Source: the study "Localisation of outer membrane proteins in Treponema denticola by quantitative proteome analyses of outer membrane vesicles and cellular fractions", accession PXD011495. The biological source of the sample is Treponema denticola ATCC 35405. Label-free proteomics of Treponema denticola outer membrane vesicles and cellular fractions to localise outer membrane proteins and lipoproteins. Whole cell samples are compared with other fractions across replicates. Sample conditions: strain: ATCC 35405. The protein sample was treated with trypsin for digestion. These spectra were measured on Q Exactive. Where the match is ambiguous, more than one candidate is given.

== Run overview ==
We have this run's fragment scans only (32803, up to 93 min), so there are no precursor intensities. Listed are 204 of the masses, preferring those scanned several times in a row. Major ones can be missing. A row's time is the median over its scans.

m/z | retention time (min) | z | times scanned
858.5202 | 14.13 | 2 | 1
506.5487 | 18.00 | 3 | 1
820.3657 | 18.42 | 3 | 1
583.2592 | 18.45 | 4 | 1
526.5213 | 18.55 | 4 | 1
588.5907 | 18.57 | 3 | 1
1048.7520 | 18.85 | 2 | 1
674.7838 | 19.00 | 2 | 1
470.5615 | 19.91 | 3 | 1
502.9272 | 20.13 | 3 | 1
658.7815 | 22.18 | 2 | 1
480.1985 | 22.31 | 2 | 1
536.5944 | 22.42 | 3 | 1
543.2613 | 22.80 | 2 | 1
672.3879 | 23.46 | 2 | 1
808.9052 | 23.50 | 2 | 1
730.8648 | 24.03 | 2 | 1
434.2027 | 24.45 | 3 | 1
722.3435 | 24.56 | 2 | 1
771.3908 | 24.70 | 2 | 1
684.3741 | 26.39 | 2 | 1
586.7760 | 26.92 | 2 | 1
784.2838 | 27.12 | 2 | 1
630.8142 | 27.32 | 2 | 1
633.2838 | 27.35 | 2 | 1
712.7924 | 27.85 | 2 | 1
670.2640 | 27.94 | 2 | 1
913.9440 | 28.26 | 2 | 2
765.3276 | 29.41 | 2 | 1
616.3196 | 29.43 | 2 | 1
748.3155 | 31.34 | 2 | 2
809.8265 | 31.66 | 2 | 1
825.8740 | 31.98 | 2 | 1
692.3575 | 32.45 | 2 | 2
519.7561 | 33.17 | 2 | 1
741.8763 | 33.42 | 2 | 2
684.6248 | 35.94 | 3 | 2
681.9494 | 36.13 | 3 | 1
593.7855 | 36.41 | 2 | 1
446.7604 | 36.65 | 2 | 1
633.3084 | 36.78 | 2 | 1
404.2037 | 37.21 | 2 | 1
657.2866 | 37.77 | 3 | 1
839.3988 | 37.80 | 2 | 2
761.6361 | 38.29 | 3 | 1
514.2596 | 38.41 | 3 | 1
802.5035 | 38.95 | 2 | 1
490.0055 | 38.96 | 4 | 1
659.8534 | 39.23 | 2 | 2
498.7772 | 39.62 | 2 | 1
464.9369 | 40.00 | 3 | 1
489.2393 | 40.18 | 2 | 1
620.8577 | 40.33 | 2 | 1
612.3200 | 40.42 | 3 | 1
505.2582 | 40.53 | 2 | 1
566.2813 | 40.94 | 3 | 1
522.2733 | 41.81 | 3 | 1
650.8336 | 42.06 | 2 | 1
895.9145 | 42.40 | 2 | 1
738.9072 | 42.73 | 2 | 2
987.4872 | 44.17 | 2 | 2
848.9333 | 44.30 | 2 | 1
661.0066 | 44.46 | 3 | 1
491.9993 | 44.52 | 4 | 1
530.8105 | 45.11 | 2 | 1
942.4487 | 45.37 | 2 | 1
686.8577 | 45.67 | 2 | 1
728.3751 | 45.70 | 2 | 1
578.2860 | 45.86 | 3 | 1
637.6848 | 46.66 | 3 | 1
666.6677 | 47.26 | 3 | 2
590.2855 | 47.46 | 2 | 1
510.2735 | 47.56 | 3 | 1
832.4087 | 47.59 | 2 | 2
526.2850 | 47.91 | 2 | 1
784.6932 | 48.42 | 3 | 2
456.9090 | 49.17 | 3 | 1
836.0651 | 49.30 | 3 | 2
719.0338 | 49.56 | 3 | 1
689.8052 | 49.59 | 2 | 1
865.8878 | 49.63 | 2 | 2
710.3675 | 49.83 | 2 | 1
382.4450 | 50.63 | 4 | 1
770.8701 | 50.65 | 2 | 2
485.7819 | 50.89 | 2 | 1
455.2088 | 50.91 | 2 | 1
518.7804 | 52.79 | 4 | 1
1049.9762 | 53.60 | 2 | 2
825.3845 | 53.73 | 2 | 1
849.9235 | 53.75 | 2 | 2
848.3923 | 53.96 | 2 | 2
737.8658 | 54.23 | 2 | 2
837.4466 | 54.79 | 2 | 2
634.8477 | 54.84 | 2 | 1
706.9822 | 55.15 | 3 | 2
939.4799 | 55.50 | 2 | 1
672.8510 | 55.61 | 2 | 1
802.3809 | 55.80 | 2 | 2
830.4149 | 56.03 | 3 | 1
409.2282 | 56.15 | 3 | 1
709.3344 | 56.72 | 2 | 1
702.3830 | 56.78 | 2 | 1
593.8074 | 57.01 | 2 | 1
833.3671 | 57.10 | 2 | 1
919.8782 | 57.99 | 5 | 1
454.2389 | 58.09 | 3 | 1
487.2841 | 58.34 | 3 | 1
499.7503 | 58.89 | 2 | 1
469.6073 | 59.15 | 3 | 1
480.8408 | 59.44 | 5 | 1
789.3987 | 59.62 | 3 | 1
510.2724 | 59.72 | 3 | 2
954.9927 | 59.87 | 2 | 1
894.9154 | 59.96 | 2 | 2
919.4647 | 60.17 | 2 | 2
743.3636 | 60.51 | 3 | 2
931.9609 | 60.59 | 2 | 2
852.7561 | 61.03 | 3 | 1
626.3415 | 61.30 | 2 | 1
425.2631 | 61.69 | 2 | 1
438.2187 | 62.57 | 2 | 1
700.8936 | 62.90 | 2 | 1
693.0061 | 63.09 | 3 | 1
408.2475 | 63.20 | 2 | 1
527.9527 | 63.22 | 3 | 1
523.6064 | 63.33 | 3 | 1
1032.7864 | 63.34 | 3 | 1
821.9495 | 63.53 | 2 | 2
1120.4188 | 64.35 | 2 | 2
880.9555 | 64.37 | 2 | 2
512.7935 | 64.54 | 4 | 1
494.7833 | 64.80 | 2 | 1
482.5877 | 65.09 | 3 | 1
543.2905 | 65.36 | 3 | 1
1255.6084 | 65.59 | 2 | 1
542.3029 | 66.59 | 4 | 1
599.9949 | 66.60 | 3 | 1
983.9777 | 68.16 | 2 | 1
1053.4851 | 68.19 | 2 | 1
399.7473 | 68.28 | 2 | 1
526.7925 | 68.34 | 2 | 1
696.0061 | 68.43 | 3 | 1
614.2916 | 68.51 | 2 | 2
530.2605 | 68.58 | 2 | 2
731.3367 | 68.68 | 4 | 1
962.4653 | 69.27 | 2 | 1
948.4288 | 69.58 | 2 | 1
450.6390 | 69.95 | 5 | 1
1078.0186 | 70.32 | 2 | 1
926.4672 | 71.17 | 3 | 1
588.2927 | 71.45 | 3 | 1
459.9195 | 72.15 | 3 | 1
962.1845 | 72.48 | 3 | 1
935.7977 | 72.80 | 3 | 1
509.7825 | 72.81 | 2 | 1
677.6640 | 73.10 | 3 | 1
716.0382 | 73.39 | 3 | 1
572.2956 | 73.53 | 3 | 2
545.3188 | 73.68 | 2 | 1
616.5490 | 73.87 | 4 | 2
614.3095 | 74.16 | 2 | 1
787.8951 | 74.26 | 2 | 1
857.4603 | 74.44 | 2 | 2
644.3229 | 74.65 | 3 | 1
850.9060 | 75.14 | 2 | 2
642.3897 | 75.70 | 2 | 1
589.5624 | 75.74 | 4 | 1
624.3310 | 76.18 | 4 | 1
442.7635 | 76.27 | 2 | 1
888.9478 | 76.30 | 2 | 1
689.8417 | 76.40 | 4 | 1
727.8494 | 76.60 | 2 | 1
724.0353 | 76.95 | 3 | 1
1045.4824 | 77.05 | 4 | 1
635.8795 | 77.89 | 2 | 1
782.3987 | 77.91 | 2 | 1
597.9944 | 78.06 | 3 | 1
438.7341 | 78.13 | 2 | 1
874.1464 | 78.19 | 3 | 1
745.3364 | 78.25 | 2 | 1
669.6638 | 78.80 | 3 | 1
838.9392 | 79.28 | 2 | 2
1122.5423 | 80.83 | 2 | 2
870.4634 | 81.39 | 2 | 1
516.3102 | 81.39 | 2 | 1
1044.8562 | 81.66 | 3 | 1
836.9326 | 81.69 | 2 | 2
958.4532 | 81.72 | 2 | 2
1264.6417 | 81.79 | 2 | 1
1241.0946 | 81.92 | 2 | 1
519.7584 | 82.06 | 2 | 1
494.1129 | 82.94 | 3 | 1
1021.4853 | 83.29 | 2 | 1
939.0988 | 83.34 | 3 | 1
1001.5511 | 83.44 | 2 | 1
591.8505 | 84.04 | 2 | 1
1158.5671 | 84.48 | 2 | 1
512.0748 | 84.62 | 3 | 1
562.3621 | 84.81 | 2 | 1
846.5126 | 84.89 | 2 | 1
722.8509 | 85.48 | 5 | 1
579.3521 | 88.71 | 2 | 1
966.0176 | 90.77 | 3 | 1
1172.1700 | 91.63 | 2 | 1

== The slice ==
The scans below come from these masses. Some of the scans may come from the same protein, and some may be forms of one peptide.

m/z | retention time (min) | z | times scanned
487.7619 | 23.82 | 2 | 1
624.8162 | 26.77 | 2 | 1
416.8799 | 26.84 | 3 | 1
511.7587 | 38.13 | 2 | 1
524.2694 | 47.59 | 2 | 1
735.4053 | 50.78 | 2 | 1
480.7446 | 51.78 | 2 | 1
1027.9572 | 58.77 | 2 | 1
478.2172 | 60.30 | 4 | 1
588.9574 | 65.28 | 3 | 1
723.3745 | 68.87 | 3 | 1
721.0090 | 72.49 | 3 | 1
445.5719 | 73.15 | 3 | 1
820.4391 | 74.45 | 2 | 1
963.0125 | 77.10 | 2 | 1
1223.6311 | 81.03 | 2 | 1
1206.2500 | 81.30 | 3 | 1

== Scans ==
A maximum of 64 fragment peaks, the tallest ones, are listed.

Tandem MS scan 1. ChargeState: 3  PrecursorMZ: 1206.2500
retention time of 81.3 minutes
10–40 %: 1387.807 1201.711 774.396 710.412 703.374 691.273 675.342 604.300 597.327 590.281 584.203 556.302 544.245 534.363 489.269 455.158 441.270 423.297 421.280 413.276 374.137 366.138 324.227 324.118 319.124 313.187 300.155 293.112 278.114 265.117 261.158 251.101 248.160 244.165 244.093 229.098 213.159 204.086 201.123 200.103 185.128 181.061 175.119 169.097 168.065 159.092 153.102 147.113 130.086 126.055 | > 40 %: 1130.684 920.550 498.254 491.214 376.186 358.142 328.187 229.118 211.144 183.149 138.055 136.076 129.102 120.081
Possible identities: no peptide assigned

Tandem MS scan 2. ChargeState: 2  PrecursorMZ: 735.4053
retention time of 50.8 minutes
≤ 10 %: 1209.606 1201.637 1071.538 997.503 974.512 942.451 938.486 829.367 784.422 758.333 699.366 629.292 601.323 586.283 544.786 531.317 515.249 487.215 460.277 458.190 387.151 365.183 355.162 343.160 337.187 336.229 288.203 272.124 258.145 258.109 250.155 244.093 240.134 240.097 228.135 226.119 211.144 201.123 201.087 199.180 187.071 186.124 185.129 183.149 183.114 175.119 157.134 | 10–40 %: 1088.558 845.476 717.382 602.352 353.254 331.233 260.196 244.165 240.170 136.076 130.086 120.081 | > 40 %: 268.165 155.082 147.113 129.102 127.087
Possible identities: {"GPLINEKDAAEALK with an M+1 precursor": 0.99}
From: Glycerate dehydrogenase (hprA, Q73M93)
Peaks accounted for: 147.113 y1 +K, 260.196 y2 +L, 331.233 y3 +A, 460.277 y4 +E, 531.317 y5 +A, 602.352 y6 +A, 717.382 y7 +D, 845.476 y8 +K, 974.512 y9 +E, 1088.558 y10 +N, 544.786 y10++, 1201.637 y11 +I, 601.323 y11++, 155.082 b2 +GP, 268.165 b3 +L, 938.486 b9, 1209.606 b12 +AEA, 129.102 y1-H2O, 130.086 y1-NH3, 699.366 y7-H2O, 1071.538 y10-NH3, 250.155 b3-H2O, 127.087 a2, 240.170 a3, 157.134 internal AL-CO, 183.149 internal PL-CO, 185.129 internal AL, 187.071 internal DA, 201.087 internal AE, 211.144 internal PL, 228.135 internal IN, 240.134 internal EK-H2O, 244.093 internal NE, 258.109 internal DAA, 258.145 internal EK, 272.124 internal AAE, 343.160 internal AAEA, 387.151 internal DAAE, 487.215 internal NEKD

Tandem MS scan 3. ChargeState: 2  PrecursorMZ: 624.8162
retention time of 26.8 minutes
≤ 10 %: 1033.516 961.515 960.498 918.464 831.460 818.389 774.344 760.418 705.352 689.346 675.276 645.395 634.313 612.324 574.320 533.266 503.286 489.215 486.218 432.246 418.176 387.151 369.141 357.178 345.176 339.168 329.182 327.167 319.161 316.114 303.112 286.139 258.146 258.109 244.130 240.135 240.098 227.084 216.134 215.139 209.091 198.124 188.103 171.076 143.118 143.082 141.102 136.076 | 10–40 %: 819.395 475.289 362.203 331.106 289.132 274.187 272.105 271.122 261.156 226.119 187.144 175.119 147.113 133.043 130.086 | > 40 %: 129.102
Possible identities: {"C(+57.02)KEADAVLTNK": 0.99}
From: Glycerate dehydrogenase (hprA, Q73M93)
Peaks accounted for: 147.113 y1 +K, 261.156 y2 +N, 362.203 y3 +T, 475.289 y4 +L, 645.395 y6 +AV, 760.418 y7 +D, 831.460 y8 +A, 960.498 y9 +E, 289.132 b2 +C(+57.02)K, 418.176 b3 +E, 489.215 b4 +A, 675.276 b6 +DA, 774.344 b7 +V, 129.102 y1-H2O, 130.086 y1-NH3, 244.130 y2-NH3, 345.176 y3-NH3, 271.122 b2-H2O, 272.105 b2-NH3, 133.043 a1, 258.109 internal ADA, 286.139 internal DAV, 316.114 internal EAD, 329.182 internal KEA, 357.178 internal ADAV, 387.151 internal EADA
Further peaks fit a co-eluting peptide: TISKEDAALGDK (2+), giving 215.139 b2, 319.161 y3, 432.246 y4, 503.286 y5, 574.320 y6, 689.346 y7, 818.389 y8, 1033.516 y10

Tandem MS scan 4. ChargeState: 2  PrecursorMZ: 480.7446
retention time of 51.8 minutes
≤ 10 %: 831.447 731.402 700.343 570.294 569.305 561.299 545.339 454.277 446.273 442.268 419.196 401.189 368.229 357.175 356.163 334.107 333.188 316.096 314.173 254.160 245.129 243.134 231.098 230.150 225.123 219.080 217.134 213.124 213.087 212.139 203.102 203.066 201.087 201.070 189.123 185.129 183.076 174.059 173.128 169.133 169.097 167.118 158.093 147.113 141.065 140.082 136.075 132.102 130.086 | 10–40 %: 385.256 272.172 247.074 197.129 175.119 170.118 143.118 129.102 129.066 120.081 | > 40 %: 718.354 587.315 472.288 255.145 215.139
Possible identities: {"EIMDSLPR": 0.99}
From: Glycerate dehydrogenase (hprA, Q73M93)
Peaks accounted for: 175.119 y1 +R, 272.172 y2 +P, 385.256 y3 +L, 472.288 y4 +S, 587.315 y5 +D, 718.354 y6 +M, 831.447 y7 +I, 243.134 b2 +EI, 158.093 y1-NH3, 254.160 y2-H2O, 255.145 y2-NH3, 368.229 y3-NH3, 454.277 y4-H2O, 569.305 y5-H2O, 570.294 y5-NH3, 700.343 y6-H2O, 225.123 b2-H2O, 356.163 b3-H2O, 215.139 a2, 203.066 internal DS, 219.080 internal MD-CO, 247.074 internal MD, 316.096 internal MDS-H2O, 334.107 internal MDS

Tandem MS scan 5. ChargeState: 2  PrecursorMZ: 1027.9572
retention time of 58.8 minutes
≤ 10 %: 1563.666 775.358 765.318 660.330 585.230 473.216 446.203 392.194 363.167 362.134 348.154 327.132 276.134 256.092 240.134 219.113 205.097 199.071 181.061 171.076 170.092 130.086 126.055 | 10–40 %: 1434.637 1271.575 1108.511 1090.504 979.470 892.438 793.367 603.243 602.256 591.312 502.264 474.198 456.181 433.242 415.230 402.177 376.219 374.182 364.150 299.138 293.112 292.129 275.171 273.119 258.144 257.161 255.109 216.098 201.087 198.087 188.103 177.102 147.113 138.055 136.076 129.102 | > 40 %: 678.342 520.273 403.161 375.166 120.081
Possible identities: {"QSGFAEYYESVDSASGTQK with an M+1 precursor": 0.99}
From: DNA 3'-5' helicase (TDE_2335, Q73K85)
Peaks accounted for: 147.113 y1 +K, 275.171 y2 +Q, 376.219 y3 +T, 433.242 y4 +G, 520.273 y5 +S, 591.312 y6 +A, 678.342 y7 +S, 793.367 y8 +D, 892.438 y9 +V, 979.470 y10 +S, 1108.511 y11 +E, 1271.575 y12 +Y, 1434.637 y13 +Y, 216.098 b2 +QS, 273.119 b3 +G, 129.102 y1-H2O, 130.086 y1-NH3, 257.161 y2-H2O, 258.144 y2-NH3, 415.230 y4-H2O, 502.264 y5-H2O, 660.330 y7-H2O, 775.358 y8-H2O, 1090.504 y11-H2O, 198.087 b2-H2O, 199.071 b2-NH3, 255.109 b3-H2O, 256.092 b3-NH3, 402.177 b4-H2O, 403.161 b4-NH3, 473.216 b5-H2O, 474.198 b5-NH3, 602.256 b6-H2O, 603.243 b6-NH3, 765.318 b7-H2O, 188.103 a2, 177.102 internal GF-CO, 201.087 internal AE, 205.097 internal GF, 219.113 internal FA, 276.134 internal GFA, 292.129 internal SGF, 293.112 internal EY, 299.138 internal YY-CO, 327.132 internal YY, 348.154 internal FAE, 363.167 internal SGFA, 364.150 internal AEY, 120.081 immonium F, 136.076 immonium Y

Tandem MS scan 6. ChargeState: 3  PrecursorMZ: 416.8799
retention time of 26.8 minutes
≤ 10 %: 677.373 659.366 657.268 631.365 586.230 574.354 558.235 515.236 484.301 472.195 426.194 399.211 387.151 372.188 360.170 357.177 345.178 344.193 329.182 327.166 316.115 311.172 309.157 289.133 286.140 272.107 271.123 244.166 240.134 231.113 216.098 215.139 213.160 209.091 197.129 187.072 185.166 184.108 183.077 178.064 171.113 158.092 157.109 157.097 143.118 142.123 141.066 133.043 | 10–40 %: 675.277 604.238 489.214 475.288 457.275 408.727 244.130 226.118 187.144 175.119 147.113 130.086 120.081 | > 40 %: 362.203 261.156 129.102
Same neutral mass as scan 3, at another charge and at about the same time. The peaks in common include that scan's b2, b4, b6, y1, y2, y3 and y4.
Possible identities: {"C(+57.02)KEADAVLTNK": 0.98}
From: Glycerate dehydrogenase (hprA, Q73M93)
Peaks accounted for: 147.113 y1 +K, 261.156 y2 +N, 362.203 y3 +T, 475.288 y4 +L, 574.354 y5 +V, 289.133 b2 +C(+57.02)K, 489.214 b4 +EA, 604.238 b5 +D, 675.277 b6 +A, 129.102 y1-H2O, 130.086 y1-NH3, 244.130 y2-NH3, 344.193 y3-H2O, 345.178 y3-NH3, 457.275 y4-H2O, 271.123 b2-H2O, 272.107 b2-NH3, 586.230 b5-H2O, 657.268 b6-H2O, 133.043 a1, 143.118 internal AV-CO, 171.113 internal AV, 185.166 internal VL-CO, 187.072 internal AD, 187.144 internal LT-CO, 197.129 internal LT-H2O, 213.160 internal VL, 215.139 internal LT, 216.098 internal TN, 286.140 internal DAV, 311.172 internal KEA-H2O, 316.115 internal EAD, 329.182 internal KEA, 357.177 internal ADAV, 387.151 internal EADA

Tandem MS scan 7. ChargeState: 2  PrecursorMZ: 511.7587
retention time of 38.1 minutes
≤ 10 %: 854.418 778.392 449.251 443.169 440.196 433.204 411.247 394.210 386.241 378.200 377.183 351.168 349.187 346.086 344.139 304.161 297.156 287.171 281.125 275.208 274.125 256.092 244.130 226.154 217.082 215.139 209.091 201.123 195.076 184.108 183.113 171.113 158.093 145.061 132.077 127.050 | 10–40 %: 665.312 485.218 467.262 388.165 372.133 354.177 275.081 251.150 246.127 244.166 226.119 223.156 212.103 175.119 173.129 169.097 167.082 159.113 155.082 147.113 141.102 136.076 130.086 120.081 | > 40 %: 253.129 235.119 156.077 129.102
Possible identities: {"APNC(+57.02)IITPH": 0.99}
From: Glycerate dehydrogenase (hprA, Q73M93)
Peaks accounted for: 156.077 y1 +H, 253.129 y2 +P, 354.177 y3 +T, 467.262 y4 +I, 854.418 y7 +NC(+57.02)I, 169.097 b2 +AP, 443.169 b4 +NC(+57.02), 235.119 y2-H2O, 449.251 y4-H2O, 141.102 a2, 372.133 internal PNC(+57.02), 388.165 internal NC(+57.02)I, 485.218 internal PNC(+57.02)I

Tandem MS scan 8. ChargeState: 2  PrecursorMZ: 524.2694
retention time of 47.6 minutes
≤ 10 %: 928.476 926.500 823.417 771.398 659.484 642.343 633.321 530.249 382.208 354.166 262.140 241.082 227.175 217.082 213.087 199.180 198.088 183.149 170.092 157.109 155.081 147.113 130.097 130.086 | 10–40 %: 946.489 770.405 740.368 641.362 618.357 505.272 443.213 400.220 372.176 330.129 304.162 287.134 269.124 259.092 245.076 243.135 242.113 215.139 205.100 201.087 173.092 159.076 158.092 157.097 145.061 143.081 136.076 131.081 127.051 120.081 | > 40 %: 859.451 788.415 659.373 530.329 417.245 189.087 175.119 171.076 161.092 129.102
Possible identities: {"TSAEELLER": 0.99}
From: Glycerate dehydrogenase (hprA, Q73M93)
Peaks accounted for: 175.119 y1 +R, 304.162 y2 +E, 417.245 y3 +L, 530.329 y4 +L, 659.373 y5 +E, 788.415 y6 +E, 859.451 y7 +A, 946.489 y8 +S, 189.087 b2 +TS, 157.109 y1-H2O, 158.092 y1-NH3, 287.134 y2-NH3, 400.220 y3-NH3, 641.362 y5-H2O, 642.343 y5-NH3, 770.405 y6-H2O, 928.476 y8-H2O, 171.076 b2-H2O, 242.113 b3-H2O, 161.092 a2, 131.081 internal SA-CO, 159.076 internal SA, 173.092 internal AE-CO, 199.180 internal LL-CO, 201.087 internal AE, 215.139 internal EL-CO, 227.175 internal LL, 241.082 internal EE-H2O, 243.135 internal EL, 259.092 internal EE, 330.129 internal AEE, 354.166 internal EEL-H2O, 372.176 internal EEL, 443.213 internal AEEL

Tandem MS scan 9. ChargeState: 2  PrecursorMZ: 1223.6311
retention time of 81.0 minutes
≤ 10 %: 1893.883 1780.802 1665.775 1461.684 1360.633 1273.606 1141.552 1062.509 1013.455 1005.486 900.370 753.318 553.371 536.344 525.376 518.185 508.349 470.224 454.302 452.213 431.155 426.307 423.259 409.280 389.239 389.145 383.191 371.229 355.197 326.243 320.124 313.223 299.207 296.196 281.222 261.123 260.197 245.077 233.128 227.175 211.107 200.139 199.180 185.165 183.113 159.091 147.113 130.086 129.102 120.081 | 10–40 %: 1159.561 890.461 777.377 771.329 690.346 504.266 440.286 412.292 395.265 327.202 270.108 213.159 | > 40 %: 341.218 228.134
Possible identities: {"LNLVILDGFTSNPGDLSWDELK": 0.99}
From: Glycerate dehydrogenase (hprA, Q73M93)
Peaks accounted for: 147.113 y1 +K, 260.197 y2 +L, 389.239 y3 +E, 504.266 y4 +D, 690.346 y5 +W, 777.377 y6 +S, 890.461 y7 +L, 1005.486 y8 +D, 1062.509 y9 +G, 1159.561 y10 +P, 1273.606 y11 +N, 1360.633 y12 +S, 1461.684 y13 +T, 1665.775 y15 +GF, 1780.802 y16 +D, 1893.883 y17 +L, 228.134 b2 +LN, 341.218 b3 +L, 440.286 b4 +V, 553.371 b5 +I, 129.102 y1-H2O, 130.086 y1-NH3, 371.229 y3-H2O, 1141.552 y10-H2O, 211.107 b2-NH3, 423.259 b4-NH3, 536.344 b5-NH3, 200.139 a2, 313.223 a3, 412.292 a4, 525.376 a5, 185.165 internal LV-CO, 199.180 internal IL-CO, 213.159 internal LV, 227.175 internal IL, 245.077 internal DE, 270.108 internal PGD, 320.124 internal DGF, 326.243 internal LVI, 327.202 internal NLV, 383.191 internal PGDL, 389.145 internal SWD, 431.155 internal WDE, 470.224 internal PGDLS, 518.185 internal SWDE, 120.081 immonium F, 159.091 immonium W

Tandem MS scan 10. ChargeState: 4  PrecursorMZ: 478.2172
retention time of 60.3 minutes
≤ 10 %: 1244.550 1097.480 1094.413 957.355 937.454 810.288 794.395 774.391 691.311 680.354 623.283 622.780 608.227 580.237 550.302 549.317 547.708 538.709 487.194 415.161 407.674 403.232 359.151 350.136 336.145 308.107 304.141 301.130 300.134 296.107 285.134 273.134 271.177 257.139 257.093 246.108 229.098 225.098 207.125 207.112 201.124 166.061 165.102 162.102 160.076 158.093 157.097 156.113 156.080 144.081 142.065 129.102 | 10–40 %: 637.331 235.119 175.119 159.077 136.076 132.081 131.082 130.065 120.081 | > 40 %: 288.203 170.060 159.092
Possible identities: {"WSASPHFC(+57.02)YHSFDIR": 0.99}
From: Glycerate dehydrogenase (hprA, Q73M93)
Peaks accounted for: 175.119 y1 +R, 288.203 y2 +I, 403.232 y3 +D, 550.302 y4 +F, 637.331 y5 +S, 774.391 y6 +H, 937.454 y7 +Y, 1097.480 y8 +C(+57.02), 1244.550 y9 +F, 622.780 y9++, 691.311 y10++ +H, 158.093 y1-NH3, 271.177 y2-NH3, 131.082 internal SA-CO, 159.077 internal SA, 207.125 internal PH-CO, 225.098 internal HS, 235.119 internal PH, 246.108 internal SAS, 257.139 internal HF-CO, 273.134 internal YH-CO, 285.134 internal HF, 301.130 internal YH, 308.107 internal FC(+57.02), 350.136 internal SFD, 487.194 internal HSFD, 608.227 internal HFC(+57.02)Y, 120.081 immonium F, 136.076 immonium Y, 159.092 immonium W, 623.283 y9++ iso1

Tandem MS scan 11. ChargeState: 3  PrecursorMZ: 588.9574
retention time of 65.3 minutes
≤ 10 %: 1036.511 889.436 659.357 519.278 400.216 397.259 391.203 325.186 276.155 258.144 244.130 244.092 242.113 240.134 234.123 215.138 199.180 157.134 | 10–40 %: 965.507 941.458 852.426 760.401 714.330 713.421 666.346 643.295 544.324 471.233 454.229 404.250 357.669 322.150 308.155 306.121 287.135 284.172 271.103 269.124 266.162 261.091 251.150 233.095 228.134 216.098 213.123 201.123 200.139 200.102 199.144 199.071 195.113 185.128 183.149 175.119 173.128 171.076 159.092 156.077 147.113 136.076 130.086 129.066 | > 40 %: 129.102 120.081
Possible identities: {"TNAQSLNFETDFLHK": 0.99}
From: DNA 3'-5' helicase (TDE_2335, Q73K85)
Peaks accounted for: 147.113 y1 +K, 284.172 y2 +H, 397.259 y3 +L, 544.324 y4 +F, 659.357 y5 +D, 760.401 y6 +T, 889.436 y7 +E, 1036.511 y8 +F, 216.098 b2 +TN, 287.135 b3 +A, 129.102 y1-H2O, 130.086 y1-NH3, 266.162 y2-H2O, 199.071 b2-NH3, 269.124 b3-H2O, 400.216 internal AQSL, 120.081 immonium F

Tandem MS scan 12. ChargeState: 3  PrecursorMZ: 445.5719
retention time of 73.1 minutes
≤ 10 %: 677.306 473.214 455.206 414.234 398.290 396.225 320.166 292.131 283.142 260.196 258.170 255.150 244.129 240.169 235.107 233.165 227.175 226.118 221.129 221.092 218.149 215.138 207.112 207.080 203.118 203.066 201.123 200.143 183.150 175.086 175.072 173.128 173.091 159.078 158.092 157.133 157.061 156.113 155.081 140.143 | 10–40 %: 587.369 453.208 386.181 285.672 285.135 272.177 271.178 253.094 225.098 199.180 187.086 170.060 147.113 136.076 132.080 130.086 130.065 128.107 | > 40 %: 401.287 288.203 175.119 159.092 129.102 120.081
Possible identities: {"TFHSFGAWILR": 0.99}
From: DNA 3'-5' helicase (TDE_2335, Q73K85)
Peaks accounted for: 175.119 y1 +R, 288.203 y2 +L, 401.287 y3 +I, 587.369 y4 +W, 386.181 b3 +TFH, 473.214 b4 +S, 677.306 b6 +FG, 158.092 y1-NH3, 271.178 y2-NH3, 285.672 y4-NH3++, 455.206 b4-H2O, 221.129 a2, 199.180 internal IL-CO, 207.112 internal SF-CO, 225.098 internal HS, 227.175 internal IL, 235.107 internal SF, 285.135 internal FH, 292.131 internal SFG, 120.081 immonium F, 159.092 immonium W

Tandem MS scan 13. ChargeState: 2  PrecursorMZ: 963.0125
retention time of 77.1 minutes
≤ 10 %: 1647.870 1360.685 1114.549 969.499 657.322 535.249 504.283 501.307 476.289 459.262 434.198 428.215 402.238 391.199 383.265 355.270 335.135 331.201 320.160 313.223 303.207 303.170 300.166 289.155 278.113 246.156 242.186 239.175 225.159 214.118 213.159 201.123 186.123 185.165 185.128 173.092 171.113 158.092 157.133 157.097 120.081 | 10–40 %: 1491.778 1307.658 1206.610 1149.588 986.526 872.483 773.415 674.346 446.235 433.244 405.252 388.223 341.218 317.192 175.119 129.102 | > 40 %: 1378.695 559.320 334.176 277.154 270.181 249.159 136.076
Possible identities: {"YIGVLATGYNVVDIEAAR with an M+1 precursor": 0.99}
From: Glycerate dehydrogenase (hprA, Q73M93)
Peaks accounted for: 175.119 y1 +R, 246.156 y2 +A, 317.192 y3 +A, 446.235 y4 +E, 559.320 y5 +I, 674.346 y6 +D, 773.415 y7 +V, 872.483 y8 +V, 986.526 y9 +N, 1149.588 y10 +Y, 1206.610 y11 +G, 1307.658 y12 +T, 1378.695 y13 +A, 1491.778 y14 +L, 1647.870 y16 +GV, 277.154 b2 +YI, 334.176 b3 +G, 433.244 b4 +V, 158.092 y1-NH3, 300.166 y3-NH3, 657.322 y6-NH3, 969.499 y9-NH3, 1360.685 y13-H2O, 249.159 a2, 405.252 a4, 129.102 internal GV-CO, 157.097 internal GV, 157.133 internal LA-CO, 171.113 internal IG, 173.092 internal AT, 185.128 internal LA, 185.165 internal VL-CO, 186.123 internal NV-CO, 213.159 internal VL, 214.118 internal NV, 270.181 internal IGV, 278.113 internal YN, 335.135 internal GYN, 341.218 internal GVLA, 383.265 internal IGVL, 428.215 internal NVVD, 136.076 immonium Y

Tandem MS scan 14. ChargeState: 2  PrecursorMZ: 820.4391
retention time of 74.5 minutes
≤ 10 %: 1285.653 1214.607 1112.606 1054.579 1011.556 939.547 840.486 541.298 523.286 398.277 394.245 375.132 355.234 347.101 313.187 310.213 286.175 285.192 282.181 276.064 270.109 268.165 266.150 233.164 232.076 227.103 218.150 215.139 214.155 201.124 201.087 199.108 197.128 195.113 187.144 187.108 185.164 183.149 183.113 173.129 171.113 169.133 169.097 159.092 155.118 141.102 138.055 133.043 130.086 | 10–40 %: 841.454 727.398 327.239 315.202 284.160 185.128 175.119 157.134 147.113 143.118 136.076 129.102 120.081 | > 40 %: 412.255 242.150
Possible identities: {"LAGLAC(+57.02)DVLSVEPPAK": 0.99}
From: Glycerate dehydrogenase (hprA, Q73M93)
Peaks accounted for: 147.113 y1 +K, 218.150 y2 +A, 315.202 y3 +P, 412.255 y4 +P, 541.298 y5 +E, 727.398 y7 +SV, 840.486 y8 +L, 939.547 y9 +V, 1054.579 y10 +D, 1214.607 y11 +C(+57.02), 1285.653 y12 +A, 185.128 b2 +LA, 242.150 b3 +G, 355.234 b4 +L, 129.102 y1-H2O, 130.086 y1-NH3, 201.124 y2-NH3, 394.245 y4-H2O, 523.286 y5-H2O, 157.134 a2, 214.155 a3, 327.239 a4, 141.102 internal PA-CO, 143.118 internal GL-CO, 169.097 internal PA, 171.113 internal GL, 187.108 internal SV, 195.113 internal PP, 199.108 internal EP-CO, 227.103 internal EP, 232.076 internal AC(+57.02), 266.150 internal PPA, 276.064 internal C(+57.02)D, 313.187 internal AGLA, 347.101 internal AC(+57.02)D, 375.132 internal C(+57.02)DV, 133.043 immonium C(cam)

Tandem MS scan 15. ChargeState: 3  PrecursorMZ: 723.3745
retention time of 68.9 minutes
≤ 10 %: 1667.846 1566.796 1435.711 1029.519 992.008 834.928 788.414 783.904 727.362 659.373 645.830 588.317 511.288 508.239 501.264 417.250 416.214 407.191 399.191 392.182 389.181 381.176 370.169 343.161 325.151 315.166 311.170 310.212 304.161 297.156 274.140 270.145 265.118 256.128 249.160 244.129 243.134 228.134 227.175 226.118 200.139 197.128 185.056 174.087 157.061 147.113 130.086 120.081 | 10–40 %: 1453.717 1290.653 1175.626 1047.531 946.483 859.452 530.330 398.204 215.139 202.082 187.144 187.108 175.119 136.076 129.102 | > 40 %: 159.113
Relative to scan 8, this peptide measures about 1120.58 Da heavier. Recurring here: scan 8's y1, y2, y3, y4, y5, y6, y7 and y8.
Possible identities: {"SVSNLTIYDKTSAEELLER": 0.99}
From: Glycerate dehydrogenase (hprA, Q73M93)
Peaks accounted for: 175.119 y1 +R, 304.161 y2 +E, 417.250 y3 +L, 530.330 y4 +L, 659.373 y5 +E, 788.414 y6 +E, 859.452 y7 +A, 946.483 y8 +S, 1047.531 y9 +T, 1175.626 y10 +K, 588.317 y10++, 1290.653 y11 +D, 645.830 y11++, 1453.717 y12 +Y, 727.362 y12++, 1566.796 y13 +I, 783.904 y13++, 1667.846 y14 +T, 187.108 b2 +SV, 274.140 b3 +S, 501.264 b5 +NL, 1029.519 y9-H2O, 1435.711 y12-H2O, 256.128 b3-H2O, 370.169 b4-H2O, 159.113 a2, 174.087 internal SN-CO, 187.144 internal LT-CO, 197.128 internal LT-H2O, 200.139 internal NL-CO, 202.082 internal SN, 215.139 internal LT, 227.175 internal LL, 228.134 internal NL, 243.134 internal EL, 244.129 internal DK, 297.156 internal SNL-H2O, 315.166 internal SNL, 392.182 internal IYD, 407.191 internal YDK, 416.214 internal SNLT, 508.239 internal YDKT, 136.076 immonium Y

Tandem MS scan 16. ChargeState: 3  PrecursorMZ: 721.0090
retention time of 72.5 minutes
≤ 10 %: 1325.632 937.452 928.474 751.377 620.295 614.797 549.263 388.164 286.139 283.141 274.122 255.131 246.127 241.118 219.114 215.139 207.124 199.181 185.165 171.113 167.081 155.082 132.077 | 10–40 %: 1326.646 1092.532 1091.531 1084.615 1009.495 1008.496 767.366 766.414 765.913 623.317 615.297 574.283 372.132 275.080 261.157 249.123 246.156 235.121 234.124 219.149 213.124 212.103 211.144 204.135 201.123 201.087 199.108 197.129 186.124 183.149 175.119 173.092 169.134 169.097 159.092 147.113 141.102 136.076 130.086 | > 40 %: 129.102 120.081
Possible identities: {"APNC(+57.02)IITPHM(+15.99)AWQTFEAR with an M+2 precursor": 0.75, "APN(+0.98)C(+57.02)IITPHM(+15.99)AWQTFEAR with an M+1 precursor": 0.05}
The 1 Da shift has two readings: isotope or deamidation.
From: Glycerate dehydrogenase (hprA, Q73M93)
Peaks accounted for (top candidate): 175.119 y1 +R, 246.156 y2 +A, 623.317 y5 +TFE, 751.377 y6 +Q, 937.452 y7 +W, 1008.496 y8 +A, 169.097 b2 +AP, 283.141 b3 +N, 1091.531 y9-CH4SO, 141.102 a2, 372.132 internal PNC(+57.02), 388.164 internal NC(+57.02)I, 120.081 immonium F, 159.092 immonium W, 1009.495 y8 iso1, 1092.532 y9-CH4SO iso1

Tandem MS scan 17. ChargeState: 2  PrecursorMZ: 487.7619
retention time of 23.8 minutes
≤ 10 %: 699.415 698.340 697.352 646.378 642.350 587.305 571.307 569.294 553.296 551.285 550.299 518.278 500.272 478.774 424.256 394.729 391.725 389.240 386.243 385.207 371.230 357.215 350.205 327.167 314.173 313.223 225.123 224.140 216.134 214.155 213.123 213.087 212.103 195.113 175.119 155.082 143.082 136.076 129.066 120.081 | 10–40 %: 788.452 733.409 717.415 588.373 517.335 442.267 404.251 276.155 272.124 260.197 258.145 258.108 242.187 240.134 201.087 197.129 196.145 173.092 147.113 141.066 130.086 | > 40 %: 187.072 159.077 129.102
Possible identities: {"DAAEALKEK": 0.99}
From: Glycerate dehydrogenase (hprA, Q73M93)
Peaks accounted for: 147.113 y1 +K, 276.155 y2 +E, 404.251 y3 +K, 517.335 y4 +L, 588.373 y5 +A, 717.415 y6 +E, 788.452 y7 +A, 394.729 y7++, 187.072 b2 +DA, 258.108 b3 +A, 129.102 y1-H2O, 130.086 y1-NH3, 258.145 y2-H2O, 386.243 y3-H2O, 350.205 y6-H2O++, 159.077 a2, 143.082 internal AA, 173.092 internal AE-CO, 201.087 internal AE, 242.187 internal LK, 272.124 internal AAE, 313.223 internal ALK, 314.173 internal EAL, 371.230 internal LKE, 385.207 internal AEAL, 442.267 internal EALK

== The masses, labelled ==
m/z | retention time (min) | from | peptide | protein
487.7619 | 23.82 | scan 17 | DAAEALKEK | hprA
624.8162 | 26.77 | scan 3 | C(+57.02)KEADAVLTNK | hprA
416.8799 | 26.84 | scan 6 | C(+57.02)KEADAVLTNK | hprA
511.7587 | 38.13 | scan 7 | APNC(+57.02)IITPH | hprA
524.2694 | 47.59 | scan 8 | TSAEELLER | hprA
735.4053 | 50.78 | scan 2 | GPLINEKDAAEALK with an M+1 precursor | hprA
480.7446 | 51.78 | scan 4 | EIMDSLPR | hprA
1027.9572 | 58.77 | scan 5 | QSGFAEYYESVDSASGTQK with an M+1 precursor | DNA 3'-5' helicase (Q73K85)
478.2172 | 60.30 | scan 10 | WSASPHFC(+57.02)YHSFDIR | hprA
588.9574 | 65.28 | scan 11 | TNAQSLNFETDFLHK | DNA 3'-5' helicase (Q73K85)
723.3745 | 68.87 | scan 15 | SVSNLTIYDKTSAEELLER | hprA
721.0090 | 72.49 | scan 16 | APNC(+57.02)IITPHM(+15.99)AWQTFEAR with an M+2 precursor (uncertain) | hprA
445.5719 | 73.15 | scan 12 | TFHSFGAWILR | DNA 3'-5' helicase (Q73K85)
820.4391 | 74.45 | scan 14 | LAGLAC(+57.02)DVLSVEPPAK | hprA
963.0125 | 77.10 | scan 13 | YIGVLATGYNVVDIEAAR with an M+1 precursor | hprA
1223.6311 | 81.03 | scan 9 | LNLVILDGFTSNPGDLSWDELK | hprA
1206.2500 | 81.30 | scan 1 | not assigned | -

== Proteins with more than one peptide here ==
- Scans 2, 3, 4, 6, 7, 8, 9, 10, 13, 14, 15, 16 and 17: 12 peptides of Glycerate dehydrogenase (hprA, Q73M93). These scans cover residues 5-56, 62-69, 72-89, 133-147, 242-257, 259-274 and 281-298 of its 322 residues.
- Scans 5, 11 and 12: 3 peptides of DNA 3'-5' helicase (TDE_2335, Q73K85). These scans cover residues 88-98, 351-365 and 507-525 of its 745 residues.